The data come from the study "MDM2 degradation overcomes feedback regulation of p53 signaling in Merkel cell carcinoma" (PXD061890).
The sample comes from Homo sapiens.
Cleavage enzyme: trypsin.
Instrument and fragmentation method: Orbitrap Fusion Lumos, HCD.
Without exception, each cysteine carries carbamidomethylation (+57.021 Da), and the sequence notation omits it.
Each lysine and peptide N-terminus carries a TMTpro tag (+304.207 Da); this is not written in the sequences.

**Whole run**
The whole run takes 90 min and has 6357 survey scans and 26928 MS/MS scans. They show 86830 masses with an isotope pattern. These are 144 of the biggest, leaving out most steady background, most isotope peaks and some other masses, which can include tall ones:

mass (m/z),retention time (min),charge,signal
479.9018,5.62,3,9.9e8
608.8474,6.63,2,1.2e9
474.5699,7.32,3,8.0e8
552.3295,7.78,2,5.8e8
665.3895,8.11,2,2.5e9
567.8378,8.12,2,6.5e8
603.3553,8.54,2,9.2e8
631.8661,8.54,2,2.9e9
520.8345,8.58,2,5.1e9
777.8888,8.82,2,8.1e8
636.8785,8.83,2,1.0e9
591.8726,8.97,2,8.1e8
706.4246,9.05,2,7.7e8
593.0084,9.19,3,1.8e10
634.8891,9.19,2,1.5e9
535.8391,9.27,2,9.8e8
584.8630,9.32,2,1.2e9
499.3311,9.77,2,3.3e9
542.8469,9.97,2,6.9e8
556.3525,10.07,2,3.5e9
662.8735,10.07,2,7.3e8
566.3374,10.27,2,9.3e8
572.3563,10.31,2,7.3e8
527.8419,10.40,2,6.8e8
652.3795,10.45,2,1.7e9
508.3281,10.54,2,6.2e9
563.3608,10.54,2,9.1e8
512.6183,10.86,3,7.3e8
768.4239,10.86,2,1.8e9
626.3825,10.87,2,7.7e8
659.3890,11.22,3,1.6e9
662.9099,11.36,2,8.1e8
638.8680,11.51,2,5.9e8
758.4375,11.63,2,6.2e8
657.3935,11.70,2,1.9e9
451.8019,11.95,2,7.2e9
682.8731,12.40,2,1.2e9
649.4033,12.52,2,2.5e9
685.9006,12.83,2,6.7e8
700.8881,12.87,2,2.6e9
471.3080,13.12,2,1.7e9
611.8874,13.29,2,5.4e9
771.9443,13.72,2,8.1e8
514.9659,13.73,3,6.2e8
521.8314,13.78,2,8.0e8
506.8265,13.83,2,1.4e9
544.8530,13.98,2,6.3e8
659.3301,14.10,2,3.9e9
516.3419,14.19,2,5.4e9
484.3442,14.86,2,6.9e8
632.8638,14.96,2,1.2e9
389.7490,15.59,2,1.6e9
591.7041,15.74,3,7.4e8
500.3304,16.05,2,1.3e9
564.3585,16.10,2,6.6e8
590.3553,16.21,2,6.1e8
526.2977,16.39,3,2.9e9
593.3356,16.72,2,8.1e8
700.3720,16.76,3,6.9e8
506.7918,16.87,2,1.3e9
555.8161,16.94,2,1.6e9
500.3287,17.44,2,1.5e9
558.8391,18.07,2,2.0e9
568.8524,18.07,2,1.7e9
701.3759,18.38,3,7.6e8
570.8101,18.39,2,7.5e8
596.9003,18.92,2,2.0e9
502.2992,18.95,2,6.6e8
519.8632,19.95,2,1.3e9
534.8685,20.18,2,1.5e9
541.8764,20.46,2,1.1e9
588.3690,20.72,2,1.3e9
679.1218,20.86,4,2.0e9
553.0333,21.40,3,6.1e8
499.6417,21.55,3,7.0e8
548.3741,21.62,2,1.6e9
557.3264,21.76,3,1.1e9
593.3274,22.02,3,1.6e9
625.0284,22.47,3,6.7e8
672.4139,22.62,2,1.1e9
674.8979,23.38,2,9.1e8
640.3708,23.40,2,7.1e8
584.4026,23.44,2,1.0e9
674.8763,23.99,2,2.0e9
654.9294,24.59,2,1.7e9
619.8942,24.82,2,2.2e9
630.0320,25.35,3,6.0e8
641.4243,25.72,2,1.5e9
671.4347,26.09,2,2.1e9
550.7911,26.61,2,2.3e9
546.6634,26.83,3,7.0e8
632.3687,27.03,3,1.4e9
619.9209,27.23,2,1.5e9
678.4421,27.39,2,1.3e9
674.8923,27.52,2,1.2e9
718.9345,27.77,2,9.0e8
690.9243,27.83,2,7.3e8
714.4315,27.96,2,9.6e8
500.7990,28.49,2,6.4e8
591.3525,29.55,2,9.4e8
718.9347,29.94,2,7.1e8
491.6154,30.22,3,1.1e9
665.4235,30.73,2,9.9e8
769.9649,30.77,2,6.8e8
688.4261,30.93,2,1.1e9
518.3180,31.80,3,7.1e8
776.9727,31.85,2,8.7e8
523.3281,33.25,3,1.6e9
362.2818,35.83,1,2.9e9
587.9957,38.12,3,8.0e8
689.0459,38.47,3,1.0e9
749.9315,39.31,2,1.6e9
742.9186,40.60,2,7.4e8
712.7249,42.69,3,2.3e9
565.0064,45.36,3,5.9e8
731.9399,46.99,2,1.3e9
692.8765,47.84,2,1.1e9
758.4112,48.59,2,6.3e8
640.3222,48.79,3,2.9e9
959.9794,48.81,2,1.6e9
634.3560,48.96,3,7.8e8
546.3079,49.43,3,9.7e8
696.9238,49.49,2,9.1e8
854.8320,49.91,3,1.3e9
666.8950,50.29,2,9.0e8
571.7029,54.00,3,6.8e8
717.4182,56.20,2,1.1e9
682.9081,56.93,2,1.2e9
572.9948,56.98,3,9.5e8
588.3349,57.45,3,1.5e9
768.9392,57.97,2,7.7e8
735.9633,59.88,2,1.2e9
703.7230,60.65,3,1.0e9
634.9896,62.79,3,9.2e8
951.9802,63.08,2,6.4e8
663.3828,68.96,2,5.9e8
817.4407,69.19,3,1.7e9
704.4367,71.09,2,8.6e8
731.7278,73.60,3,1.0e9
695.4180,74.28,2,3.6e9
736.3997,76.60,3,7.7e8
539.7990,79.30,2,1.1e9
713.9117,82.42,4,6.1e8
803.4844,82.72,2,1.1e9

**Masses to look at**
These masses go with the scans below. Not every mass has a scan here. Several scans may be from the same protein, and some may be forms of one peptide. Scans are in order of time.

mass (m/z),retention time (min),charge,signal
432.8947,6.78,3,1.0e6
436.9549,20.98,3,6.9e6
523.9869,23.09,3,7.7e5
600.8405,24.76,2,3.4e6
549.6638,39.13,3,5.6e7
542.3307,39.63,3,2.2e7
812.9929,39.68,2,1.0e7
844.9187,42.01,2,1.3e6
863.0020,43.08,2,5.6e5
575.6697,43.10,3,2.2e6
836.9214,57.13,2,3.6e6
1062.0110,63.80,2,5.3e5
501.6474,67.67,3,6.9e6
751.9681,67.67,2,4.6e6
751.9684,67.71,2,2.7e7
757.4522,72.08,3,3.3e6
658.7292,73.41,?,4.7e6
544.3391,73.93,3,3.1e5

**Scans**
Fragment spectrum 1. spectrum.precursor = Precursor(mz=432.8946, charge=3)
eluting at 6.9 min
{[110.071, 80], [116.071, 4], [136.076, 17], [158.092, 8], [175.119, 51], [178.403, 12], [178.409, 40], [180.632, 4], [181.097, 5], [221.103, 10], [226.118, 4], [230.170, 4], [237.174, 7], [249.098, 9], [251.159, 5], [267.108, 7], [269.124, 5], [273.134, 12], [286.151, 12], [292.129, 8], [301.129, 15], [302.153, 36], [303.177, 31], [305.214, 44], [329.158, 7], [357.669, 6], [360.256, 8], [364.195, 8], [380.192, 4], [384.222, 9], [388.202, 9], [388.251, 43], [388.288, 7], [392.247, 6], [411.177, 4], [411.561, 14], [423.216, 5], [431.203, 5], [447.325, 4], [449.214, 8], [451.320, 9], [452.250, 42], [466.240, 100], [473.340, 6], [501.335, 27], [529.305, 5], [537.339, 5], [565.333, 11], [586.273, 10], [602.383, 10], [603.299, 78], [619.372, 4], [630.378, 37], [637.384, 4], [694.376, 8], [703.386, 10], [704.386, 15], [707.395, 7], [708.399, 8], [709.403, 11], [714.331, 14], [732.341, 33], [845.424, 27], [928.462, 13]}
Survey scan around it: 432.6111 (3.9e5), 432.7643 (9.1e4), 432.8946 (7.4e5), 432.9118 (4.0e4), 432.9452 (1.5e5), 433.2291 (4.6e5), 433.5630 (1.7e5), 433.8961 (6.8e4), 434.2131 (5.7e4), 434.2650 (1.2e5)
Matches:
1. M[Oxidation]LEHYQR 99%
From: NEDD4-binding protein 2 (N4BP2, Q86UW6)
Identified fragments: {"466.24": "y3", "110.07": "imm H", "603.30": "y4", "175.12": "y1", "305.21": "whole tag", "452.25": "b1", "630.38": "b3-CH4SO", "302.15": "y4++", "732.34": "y5", "303.18": "y2", "845.42": "y6", "501.34": "b2-CH4SO", "136.08": "imm Y", "301.13": "HY internal", "411.56": "parent-CH4SO+++", "714.33": "y5-H2O", "286.15": "y2-NH3", "273.13": "HY-CO internal", "565.33": "b2", "586.27": "y4-NH3", "249.10": "EH-H2O internal", "694.38": "b3", "449.21": "y3-NH3", "158.09": "y1-NH3", "292.13": "YQ internal", "267.11": "EH internal", "357.67": "y5-H2O++", "537.34": "a2", "423.22": "y6++", "380.19": "LEH internal"}

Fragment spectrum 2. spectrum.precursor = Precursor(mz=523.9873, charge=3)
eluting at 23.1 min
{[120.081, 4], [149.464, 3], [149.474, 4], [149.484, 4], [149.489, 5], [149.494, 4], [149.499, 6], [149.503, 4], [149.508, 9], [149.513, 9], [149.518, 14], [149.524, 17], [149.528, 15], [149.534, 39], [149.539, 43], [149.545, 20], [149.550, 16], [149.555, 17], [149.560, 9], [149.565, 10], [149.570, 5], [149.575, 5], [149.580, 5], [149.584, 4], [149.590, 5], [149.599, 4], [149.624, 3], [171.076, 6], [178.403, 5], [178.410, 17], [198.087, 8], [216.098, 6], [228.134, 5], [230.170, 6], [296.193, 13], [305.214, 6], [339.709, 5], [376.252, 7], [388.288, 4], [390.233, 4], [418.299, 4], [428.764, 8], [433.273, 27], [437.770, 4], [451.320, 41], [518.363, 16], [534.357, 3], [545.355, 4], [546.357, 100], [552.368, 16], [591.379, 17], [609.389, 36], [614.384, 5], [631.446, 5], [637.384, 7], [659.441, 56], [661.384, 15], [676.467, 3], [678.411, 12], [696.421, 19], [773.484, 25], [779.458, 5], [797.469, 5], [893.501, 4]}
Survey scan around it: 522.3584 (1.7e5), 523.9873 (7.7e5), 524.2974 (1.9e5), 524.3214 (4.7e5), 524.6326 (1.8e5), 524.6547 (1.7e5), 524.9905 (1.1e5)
Matches:
1. AGLLNTSGTK 99%
From: Protein VAC14 homolog (VAC14, Q08AM6)
Identified fragments: {"546.36": "b3", "659.44": "b4", "451.32": "y1", "609.39": "y3", "433.27": "b2", "773.48": "b5", "696.42": "y4", "591.38": "y3-H2O", "552.37": "y2", "518.36": "a3", "296.19": "y3-H2O++", "678.41": "y4-H2O", "198.09": "NT-H2O internal", "376.25": "b1", "305.21": "whole tag", "216.10": "NT internal", "228.13": "LN internal", "779.46": "y5-H2O", "631.45": "a4", "339.71": "y4-H2O++", "797.47": "y5", "390.23": "y5-H2O++", "893.50": "y6-H2O", "534.36": "y2-H2O"}

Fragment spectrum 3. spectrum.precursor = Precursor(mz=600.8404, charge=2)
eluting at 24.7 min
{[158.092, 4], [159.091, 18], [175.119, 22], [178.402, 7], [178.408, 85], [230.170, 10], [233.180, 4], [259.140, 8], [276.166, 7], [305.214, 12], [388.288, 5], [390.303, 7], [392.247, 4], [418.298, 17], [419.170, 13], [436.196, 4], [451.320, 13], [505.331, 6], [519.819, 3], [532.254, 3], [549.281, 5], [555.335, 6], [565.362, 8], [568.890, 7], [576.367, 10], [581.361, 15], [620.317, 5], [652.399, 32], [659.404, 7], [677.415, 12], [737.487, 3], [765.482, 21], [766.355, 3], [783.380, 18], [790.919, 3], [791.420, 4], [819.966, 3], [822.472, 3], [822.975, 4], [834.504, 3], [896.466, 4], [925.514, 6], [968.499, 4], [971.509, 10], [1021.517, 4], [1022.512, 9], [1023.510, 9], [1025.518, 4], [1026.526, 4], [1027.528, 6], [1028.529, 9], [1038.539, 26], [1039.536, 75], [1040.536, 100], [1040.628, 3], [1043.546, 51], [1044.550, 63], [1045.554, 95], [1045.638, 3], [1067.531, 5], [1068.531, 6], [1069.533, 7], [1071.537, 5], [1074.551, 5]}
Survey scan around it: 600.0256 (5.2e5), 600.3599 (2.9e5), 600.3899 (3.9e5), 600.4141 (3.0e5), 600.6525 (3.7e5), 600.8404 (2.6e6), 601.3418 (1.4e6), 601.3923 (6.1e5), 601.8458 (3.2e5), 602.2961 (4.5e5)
Matches:
1. LYALCTR 99%
From: Metal transporter CNNM4 (CNNM4, Q6P4Q7)
Identified fragments: {"652.40": "b3", "175.12": "y1", "765.48": "b4", "783.38": "y6", "418.30": "b1", "581.36": "b2", "419.17": "y3-NH3", "305.21": "whole tag", "259.14": "y2-NH3", "276.17": "y2", "390.30": "a1", "925.51": "b5", "620.32": "y5", "549.28": "y4", "158.09": "y1-NH3", "436.20": "y3", "532.25": "y4-NH3", "766.36": "y6-NH3", "737.49": "a4"}

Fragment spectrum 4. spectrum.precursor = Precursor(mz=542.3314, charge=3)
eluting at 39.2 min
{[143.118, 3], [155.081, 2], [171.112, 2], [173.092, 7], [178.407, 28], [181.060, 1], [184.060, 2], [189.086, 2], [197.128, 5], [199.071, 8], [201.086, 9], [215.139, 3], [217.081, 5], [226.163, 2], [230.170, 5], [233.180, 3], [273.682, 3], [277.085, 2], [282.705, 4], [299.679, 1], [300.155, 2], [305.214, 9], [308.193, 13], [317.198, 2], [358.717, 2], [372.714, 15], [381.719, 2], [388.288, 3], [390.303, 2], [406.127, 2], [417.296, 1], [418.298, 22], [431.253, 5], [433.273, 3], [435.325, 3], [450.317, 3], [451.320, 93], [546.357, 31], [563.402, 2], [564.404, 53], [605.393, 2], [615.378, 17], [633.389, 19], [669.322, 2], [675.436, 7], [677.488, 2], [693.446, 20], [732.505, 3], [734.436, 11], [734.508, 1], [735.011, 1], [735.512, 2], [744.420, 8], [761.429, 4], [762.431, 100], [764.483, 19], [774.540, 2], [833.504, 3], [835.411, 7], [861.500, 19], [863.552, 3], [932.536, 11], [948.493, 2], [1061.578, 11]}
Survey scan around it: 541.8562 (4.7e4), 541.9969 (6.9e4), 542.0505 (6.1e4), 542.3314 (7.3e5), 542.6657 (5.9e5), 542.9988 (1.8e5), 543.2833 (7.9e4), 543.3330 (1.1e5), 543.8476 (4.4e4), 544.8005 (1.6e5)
Matches:
1. LQSEVAELK 99%
From: IST1 homolog (IST1, P53990)
Identified fragments: {"762.43": "b4", "451.32": "y1", "564.40": "y2", "546.36": "b2", "418.30": "b1", "693.45": "y3", "764.48": "y4", "861.50": "b5", "633.39": "b3", "615.38": "b3-H2O", "932.54": "b6", "1061.58": "b7", "734.44": "a4", "201.09": "AE internal", "305.21": "whole tag", "744.42": "b4-H2O", "199.07": "SE-H2O internal", "675.44": "y3-H2O", "173.09": "AE-CO internal", "217.08": "SE internal", "282.71": "y2++", "833.50": "a5", "143.12": "VA-CO internal", "863.55": "y5", "390.30": "a1", "300.16": "EVA internal", "171.11": "VA internal", "189.09": "SE-CO internal", "605.39": "a3", "226.16": "y1++"}

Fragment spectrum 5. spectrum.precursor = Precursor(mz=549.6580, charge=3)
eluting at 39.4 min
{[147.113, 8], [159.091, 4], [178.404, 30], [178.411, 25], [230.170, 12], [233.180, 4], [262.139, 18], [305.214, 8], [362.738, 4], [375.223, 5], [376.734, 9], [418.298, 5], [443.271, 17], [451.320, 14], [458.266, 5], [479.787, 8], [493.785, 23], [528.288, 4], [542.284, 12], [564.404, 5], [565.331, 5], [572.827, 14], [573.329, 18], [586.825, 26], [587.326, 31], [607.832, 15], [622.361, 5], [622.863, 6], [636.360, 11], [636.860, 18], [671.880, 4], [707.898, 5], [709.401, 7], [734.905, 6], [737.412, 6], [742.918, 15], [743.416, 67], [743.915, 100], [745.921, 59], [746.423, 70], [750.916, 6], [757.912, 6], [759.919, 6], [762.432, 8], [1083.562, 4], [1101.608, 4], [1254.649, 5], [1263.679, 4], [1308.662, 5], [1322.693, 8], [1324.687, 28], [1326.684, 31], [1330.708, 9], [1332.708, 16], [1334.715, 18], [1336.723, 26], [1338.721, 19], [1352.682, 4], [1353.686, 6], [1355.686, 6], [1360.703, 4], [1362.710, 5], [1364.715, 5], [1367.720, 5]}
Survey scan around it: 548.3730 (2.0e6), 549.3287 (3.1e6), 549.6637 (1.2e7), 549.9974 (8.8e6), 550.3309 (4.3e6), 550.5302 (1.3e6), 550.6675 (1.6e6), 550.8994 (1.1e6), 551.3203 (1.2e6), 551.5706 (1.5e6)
Matches:
1. LQSEVAELK + a sodium ion in place of a proton (+21.982 Da) (site open) 40%
From: IST1 homolog (IST1, P53990), if the peptide is right
Identified fragments: {"443.27": "y5++", "451.32": "y1", "762.43": "b4", "305.21": "whole tag", "564.40": "y2", "418.30": "b1", "1083.56": "b7", "1101.61": "y7"}

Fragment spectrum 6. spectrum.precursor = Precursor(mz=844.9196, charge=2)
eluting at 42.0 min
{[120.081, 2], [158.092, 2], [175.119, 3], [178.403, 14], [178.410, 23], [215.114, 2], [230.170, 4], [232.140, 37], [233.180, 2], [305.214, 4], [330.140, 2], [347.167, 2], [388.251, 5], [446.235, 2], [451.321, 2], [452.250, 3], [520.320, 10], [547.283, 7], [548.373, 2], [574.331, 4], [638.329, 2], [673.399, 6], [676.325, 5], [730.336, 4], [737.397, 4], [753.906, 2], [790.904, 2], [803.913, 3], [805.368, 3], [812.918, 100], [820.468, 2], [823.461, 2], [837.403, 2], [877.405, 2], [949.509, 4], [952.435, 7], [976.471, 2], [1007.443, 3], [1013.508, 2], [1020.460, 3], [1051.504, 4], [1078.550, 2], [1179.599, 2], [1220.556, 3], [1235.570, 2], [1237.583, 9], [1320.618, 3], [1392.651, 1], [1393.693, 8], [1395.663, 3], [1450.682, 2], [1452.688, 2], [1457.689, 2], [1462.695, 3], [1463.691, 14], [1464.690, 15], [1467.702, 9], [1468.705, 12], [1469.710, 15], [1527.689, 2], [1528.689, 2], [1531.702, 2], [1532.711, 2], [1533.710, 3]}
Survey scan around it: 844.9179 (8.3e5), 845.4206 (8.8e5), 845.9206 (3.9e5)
Matches:
1. M[Oxidation]WVFEETVN[Deamidated]GR 99%
From: Glycerol-3-phosphate dehydrogenase 1-like protein (GPD1L, Q8N335)
Identified fragments: {"812.92": "parent-CH4SO++", "232.14": "y2", "1237.58": "y10", "1393.69": "b9-CH4SO", "952.44": "y8", "547.28": "y5", "673.40": "b3-CH4SO", "676.33": "y6", "305.21": "whole tag", "1051.50": "y9", "949.51": "b5-CH4SO", "574.33": "b2-CH4SO", "737.40": "b3", "452.25": "b1", "175.12": "y1", "1220.56": "y10-NH3", "805.37": "y7", "1078.55": "b6-CH4SO", "820.47": "b4-CH4SO", "1179.60": "b7-CH4SO", "638.33": "b2", "215.11": "y2-NH3", "347.17": "y3", "158.09": "y1-NH3", "120.08": "imm F", "1457.69": "b9", "1013.51": "b5", "446.24": "y4", "330.14": "y3-NH3"}

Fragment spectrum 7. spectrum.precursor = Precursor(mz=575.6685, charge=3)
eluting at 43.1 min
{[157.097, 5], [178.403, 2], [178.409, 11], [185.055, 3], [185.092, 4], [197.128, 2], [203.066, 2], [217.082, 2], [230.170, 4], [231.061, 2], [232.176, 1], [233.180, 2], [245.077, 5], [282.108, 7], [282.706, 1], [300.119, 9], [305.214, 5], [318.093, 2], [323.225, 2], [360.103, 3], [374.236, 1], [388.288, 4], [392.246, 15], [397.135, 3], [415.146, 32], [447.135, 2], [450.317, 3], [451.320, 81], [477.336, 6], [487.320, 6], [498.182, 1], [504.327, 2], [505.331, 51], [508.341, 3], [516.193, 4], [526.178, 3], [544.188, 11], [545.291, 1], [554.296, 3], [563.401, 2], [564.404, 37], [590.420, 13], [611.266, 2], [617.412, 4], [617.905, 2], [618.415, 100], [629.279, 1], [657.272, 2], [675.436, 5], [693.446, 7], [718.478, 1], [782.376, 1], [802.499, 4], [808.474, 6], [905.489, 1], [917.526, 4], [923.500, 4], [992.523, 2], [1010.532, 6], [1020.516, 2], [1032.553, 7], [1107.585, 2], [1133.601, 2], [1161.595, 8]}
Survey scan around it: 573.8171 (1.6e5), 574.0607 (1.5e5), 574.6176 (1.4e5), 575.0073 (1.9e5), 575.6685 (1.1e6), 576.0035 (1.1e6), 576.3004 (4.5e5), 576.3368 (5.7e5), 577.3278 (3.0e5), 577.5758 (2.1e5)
Matches:
1. SLLPSDDELK 99%
From: Peptide-N(4)-(N-acetyl-beta-glucosaminyl)asparagine amidase (NGLY1, Q96IV0)
Identified fragments: {"618.42": "b3", "451.32": "y1", "505.33": "b2", "564.40": "y2", "415.15": "PSDD internal", "392.25": "b1", "590.42": "a3", "544.19": "PSDDE internal", "300.12": "PSD internal", "1161.60": "b8", "1032.55": "b7", "693.45": "y3", "282.11": "PSD-H2O internal", "477.34": "a2", "1010.53": "y6", "487.32": "b2-H2O", "808.47": "y4", "305.21": "whole tag", "157.10": "PS-CO internal", "675.44": "y3-H2O", "245.08": "DE internal", "923.50": "y5", "917.53": "b6", "185.09": "PS internal", "802.50": "b5", "554.30": "y7++", "360.10": "DDE internal", "185.06": "SD-H2O internal", "992.52": "y6-H2O", "217.08": "DE-CO internal", "231.06": "DD internal", "318.09": "SDD internal", "1107.59": "y7", "1133.60": "a8", "657.27": "PSDDEL internal", "447.14": "SDDE internal", "203.07": "SD internal", "282.71": "y2++", "545.29": "y7-H2O++", "905.49": "y5-H2O"}

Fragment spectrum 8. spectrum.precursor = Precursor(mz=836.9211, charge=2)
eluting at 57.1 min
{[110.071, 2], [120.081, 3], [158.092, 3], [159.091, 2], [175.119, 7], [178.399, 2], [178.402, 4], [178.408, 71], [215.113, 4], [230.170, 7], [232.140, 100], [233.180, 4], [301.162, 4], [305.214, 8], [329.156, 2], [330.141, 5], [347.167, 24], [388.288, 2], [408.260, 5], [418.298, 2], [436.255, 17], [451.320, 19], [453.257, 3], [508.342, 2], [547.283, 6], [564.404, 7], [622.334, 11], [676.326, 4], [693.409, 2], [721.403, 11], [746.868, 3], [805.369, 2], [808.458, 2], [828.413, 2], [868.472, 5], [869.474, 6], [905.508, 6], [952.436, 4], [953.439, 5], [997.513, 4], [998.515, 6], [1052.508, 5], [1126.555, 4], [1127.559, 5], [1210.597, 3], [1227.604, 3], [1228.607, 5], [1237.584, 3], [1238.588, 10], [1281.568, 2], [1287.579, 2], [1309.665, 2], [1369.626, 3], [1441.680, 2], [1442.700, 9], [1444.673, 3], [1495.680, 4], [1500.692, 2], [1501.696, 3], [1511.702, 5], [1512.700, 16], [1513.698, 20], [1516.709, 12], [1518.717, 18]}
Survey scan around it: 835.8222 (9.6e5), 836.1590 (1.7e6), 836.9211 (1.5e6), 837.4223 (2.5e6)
Against scan 6, the neutral mass is about 16.00 Da lighter. Recurring here: that scan's y1, y2, y3, y5, y6, y7, y8 and y10. Moved by the same mass: scan 6's b1 to 436.26, b2 to 622.33, b3 to 721.40, b5 to 997.51.
Matches:
1. MWVFEETVN[Deamidated]GR 99%
From: Glycerol-3-phosphate dehydrogenase 1-like protein (GPD1L, Q8N335)
Identified fragments: {"232.14": "y2", "347.17": "y3", "436.26": "b1", "721.40": "b3", "622.33": "b2", "305.21": "whole tag", "175.12": "y1", "547.28": "y5", "330.14": "y3-NH3", "1127.56": "b6 iso1", "868.47": "b4", "408.26": "a1", "676.33": "y6", "997.51": "b5", "215.11": "y2-NH3", "952.44": "y8", "1126.56": "b6", "158.09": "y1-NH3", "1237.58": "y10", "120.08": "imm F", "1227.60": "b7", "329.16": "y3-H2O", "828.41": "parent-NH3++", "693.41": "a3", "159.09": "imm W", "805.37": "y7"}

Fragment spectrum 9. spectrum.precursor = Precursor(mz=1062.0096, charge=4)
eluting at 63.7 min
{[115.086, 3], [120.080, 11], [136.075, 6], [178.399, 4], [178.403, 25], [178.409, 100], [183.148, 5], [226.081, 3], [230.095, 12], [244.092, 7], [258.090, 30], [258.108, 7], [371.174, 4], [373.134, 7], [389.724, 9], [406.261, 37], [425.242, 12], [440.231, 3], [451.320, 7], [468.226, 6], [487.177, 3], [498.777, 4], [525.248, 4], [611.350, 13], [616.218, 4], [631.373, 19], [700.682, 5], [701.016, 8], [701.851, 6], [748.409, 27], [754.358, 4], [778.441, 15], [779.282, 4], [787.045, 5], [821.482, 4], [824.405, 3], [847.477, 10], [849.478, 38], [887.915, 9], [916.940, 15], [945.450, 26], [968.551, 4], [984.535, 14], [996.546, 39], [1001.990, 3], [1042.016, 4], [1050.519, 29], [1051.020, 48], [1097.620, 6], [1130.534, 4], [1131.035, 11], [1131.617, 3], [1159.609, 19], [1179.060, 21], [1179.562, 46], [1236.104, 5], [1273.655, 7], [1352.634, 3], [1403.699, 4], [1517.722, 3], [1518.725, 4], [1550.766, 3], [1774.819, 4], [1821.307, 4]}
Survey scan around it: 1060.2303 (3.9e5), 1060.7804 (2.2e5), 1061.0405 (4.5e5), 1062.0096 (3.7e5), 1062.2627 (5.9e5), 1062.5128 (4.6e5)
Matches:
1. TPQFAFYNEDQELPCPLGPGECYELHVHCK as its M+1 isotope 99%
From: Helicase MOV-10 (MOV10, Q9HCE1)
Identified fragments: {"1051.02": "y15++ iso1", "1179.56": "y17++ iso1", "996.55": "b6", "849.48": "b5", "406.26": "b1", "258.09": "PC internal", "1050.52": "y15++", "748.41": "y3", "945.45": "y13++", "1179.06": "y17++", "1159.61": "b7", "631.37": "b3", "916.94": "y12++", "778.44": "b4", "984.54": "y5", "611.35": "y2", "230.10": "PC-CO internal", "120.08": "imm F", "1131.04": "y16++ iso1", "847.48": "y4", "701.02": "y15+++ iso1", "1273.66": "b8", "373.13": "EDQ internal", "258.11": "QE internal", "451.32": "y1", "244.09": "NE internal", "1097.62": "y6", "468.23": "LPCP internal", "136.08": "imm Y", "700.68": "y15+++", "968.55": "a6", "1130.53": "y16++", "525.25": "PCPLG internal", "371.17": "LPC internal", "1774.82": "b12", "1518.73": "b10 iso1", "754.36": "PQFAFY internal", "821.48": "a5", "1517.72": "b10", "1001.99": "y14++", "1131.62": "a7", "226.08": "NE-H2O internal", "487.18": "NEDQ internal"}

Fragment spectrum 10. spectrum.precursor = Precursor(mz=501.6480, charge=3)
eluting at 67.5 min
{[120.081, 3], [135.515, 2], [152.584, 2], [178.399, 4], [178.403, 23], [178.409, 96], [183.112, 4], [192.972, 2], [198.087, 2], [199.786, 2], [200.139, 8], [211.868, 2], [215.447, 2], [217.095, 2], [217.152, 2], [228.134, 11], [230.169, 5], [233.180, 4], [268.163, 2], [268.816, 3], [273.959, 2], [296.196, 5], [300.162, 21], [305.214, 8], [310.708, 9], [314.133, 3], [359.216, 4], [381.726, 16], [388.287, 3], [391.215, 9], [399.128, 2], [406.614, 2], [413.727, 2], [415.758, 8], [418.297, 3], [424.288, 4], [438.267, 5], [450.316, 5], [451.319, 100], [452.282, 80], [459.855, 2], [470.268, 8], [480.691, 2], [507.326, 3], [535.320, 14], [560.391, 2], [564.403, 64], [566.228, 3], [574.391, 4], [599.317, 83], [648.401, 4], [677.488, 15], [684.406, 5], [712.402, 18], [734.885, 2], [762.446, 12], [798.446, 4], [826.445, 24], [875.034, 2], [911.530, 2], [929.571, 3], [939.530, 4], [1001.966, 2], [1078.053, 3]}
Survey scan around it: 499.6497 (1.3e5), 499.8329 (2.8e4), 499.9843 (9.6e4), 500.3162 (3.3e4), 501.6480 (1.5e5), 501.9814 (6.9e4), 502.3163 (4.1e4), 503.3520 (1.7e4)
Matches:
1. FM[Oxidation]INLLK 99%
From: Protein VAC14 homolog (VAC14, Q08AM6)
Identified fragments: {"451.32": "y1", "599.32": "b2", "452.28": "b1", "564.40": "y2", "826.45": "b4", "712.40": "b3", "677.49": "y3", "535.32": "b2-CH4SO", "762.45": "b4-CH4SO", "228.13": "IN internal", "305.21": "whole tag", "200.14": "IN-CO internal", "684.41": "a3", "648.40": "b3-CH4SO", "424.29": "a1", "798.45": "a4", "939.53": "b5", "120.08": "imm F", "911.53": "a5"}

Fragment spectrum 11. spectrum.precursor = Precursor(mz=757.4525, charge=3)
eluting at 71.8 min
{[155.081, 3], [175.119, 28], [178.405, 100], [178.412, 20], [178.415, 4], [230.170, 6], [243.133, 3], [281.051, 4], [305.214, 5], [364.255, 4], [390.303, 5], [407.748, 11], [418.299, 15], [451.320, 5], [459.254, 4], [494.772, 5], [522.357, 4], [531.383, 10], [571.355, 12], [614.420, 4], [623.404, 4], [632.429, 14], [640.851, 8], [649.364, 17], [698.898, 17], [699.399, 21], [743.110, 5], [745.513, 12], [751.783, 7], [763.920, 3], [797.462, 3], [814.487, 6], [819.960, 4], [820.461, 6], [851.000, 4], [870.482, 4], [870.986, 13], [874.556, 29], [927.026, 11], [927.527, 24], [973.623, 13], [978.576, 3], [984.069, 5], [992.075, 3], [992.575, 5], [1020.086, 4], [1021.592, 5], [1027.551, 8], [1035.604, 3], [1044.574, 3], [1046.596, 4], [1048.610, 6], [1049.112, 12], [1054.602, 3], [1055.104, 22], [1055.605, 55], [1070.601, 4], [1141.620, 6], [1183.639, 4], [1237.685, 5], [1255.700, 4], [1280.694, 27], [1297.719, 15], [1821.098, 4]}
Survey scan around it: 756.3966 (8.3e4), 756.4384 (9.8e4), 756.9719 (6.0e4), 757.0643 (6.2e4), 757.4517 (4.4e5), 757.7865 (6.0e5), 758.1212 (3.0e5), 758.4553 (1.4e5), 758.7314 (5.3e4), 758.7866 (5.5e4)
Matches:
1. LLTLEVPGVTESRPSVLR 99%
From: Helicase MOV-10 (MOV10, Q9HCE1)
Identified fragments: {"874.56": "b5", "175.12": "y1", "1280.69": "y12-NH3", "927.53": "y17++ iso1", "699.40": "y13++ iso1", "649.36": "y12++", "698.90": "y13++", "1297.72": "y12", "418.30": "b1", "632.43": "b3", "973.62": "b6", "745.51": "b4", "571.36": "y5", "1049.11": "b17++ iso1", "927.03": "y17++", "407.75": "y7++", "531.38": "b2", "640.85": "y12-NH3++", "1027.55": "y9-NH3", "814.49": "y7", "1048.61": "b17++", "820.46": "y15++ iso1", "390.30": "a1", "992.58": "b16++ iso1", "305.21": "whole tag", "1183.64": "y11-NH3", "870.48": "y16++", "614.42": "b3-H2O", "819.96": "y15++", "797.46": "y7-NH3", "243.13": "LE internal", "1044.57": "y9", "155.08": "PG internal", "992.08": "b16++"}

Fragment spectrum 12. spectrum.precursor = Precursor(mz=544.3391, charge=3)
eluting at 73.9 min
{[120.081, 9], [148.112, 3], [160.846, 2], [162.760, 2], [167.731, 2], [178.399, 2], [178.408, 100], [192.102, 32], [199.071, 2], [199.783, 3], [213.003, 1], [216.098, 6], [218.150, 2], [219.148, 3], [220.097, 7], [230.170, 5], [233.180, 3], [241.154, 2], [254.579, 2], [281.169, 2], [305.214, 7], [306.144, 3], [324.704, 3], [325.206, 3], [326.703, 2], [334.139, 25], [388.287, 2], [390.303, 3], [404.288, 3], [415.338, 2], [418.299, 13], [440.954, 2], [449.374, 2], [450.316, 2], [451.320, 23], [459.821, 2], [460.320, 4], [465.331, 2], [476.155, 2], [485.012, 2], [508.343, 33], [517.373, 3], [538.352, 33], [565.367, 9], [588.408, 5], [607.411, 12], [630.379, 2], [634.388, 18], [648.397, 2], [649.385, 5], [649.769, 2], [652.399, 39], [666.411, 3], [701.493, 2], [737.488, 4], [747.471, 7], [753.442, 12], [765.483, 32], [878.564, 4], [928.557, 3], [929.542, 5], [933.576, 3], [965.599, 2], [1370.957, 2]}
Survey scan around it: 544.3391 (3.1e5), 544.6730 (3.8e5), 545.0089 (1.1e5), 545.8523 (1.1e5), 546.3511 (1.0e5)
Matches:
1. IFSILSQSK 99%
From: Phospholipid-transporting ATPase ABCA1 (ABCA1, O95477)
Identified fragments: {"652.40": "b3", "538.35": "y2", "765.48": "b4", "451.32": "y1", "634.39": "b3-H2O", "418.30": "b1", "753.44": "y4", "120.08": "imm F", "565.37": "b2", "747.47": "b4-H2O", "305.21": "whole tag", "216.10": "SQ internal", "649.39": "y3-NH3", "737.49": "a4", "878.56": "b5", "666.41": "y3", "390.30": "a1", "324.70": "y3-H2O++", "648.40": "y3-H2O", "965.60": "b6"}

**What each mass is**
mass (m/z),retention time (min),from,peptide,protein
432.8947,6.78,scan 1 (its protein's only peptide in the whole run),M[Oxidation]LEHYQR,N4BP2 (rests on one peptide)
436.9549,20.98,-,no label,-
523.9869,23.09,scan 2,AGLLNTSGTK,VAC14
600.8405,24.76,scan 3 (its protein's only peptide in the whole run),LYALCTR,CNNM4 (rests on one peptide)
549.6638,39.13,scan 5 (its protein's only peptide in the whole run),"LQSEVAELK plus a sodium ion in place of a proton (+21.982 Da), site not determined (only a guess)","IST1, if the peptide is right (rests on one peptide)"
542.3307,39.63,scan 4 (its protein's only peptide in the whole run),LQSEVAELK,IST1 (rests on one peptide)
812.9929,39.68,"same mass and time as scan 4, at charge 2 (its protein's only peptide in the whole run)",LQSEVAELK,IST1 (rests on one peptide)
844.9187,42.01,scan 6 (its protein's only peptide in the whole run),M[Oxidation]WVFEETVN[Deamidated]GR,GPD1L (rests on one peptide)
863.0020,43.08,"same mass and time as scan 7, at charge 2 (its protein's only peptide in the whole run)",SLLPSDDELK,NGLY1 (rests on one peptide)
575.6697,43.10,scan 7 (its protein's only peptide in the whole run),SLLPSDDELK,NGLY1 (rests on one peptide)
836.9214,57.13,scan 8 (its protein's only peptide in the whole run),MWVFEETVN[Deamidated]GR,GPD1L (rests on one peptide)
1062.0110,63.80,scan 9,TPQFAFYNEDQELPCPLGPGECYELHVHCK as its M+1 isotope,MOV10
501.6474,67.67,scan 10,FM[Oxidation]INLLK,VAC14
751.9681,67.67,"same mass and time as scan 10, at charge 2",FM[Oxidation]INLLK,VAC14
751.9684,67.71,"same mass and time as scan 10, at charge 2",FM[Oxidation]INLLK,VAC14
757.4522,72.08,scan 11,LLTLEVPGVTESRPSVLR,MOV10
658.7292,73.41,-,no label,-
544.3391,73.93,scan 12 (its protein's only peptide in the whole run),IFSILSQSK,ABCA1 (rests on one peptide)

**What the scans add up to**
- Scans 2 and 10: 2 peptides of Protein VAC14 homolog (VAC14, Q08AM6). These scans cover residues 503-512 and 530-536 of its 782 residues.
- Scans 9 and 11: 2 peptides of Helicase MOV-10 (MOV10, Q9HCE1). These scans cover residues 174-203 and 376-393 of its 1003 residues.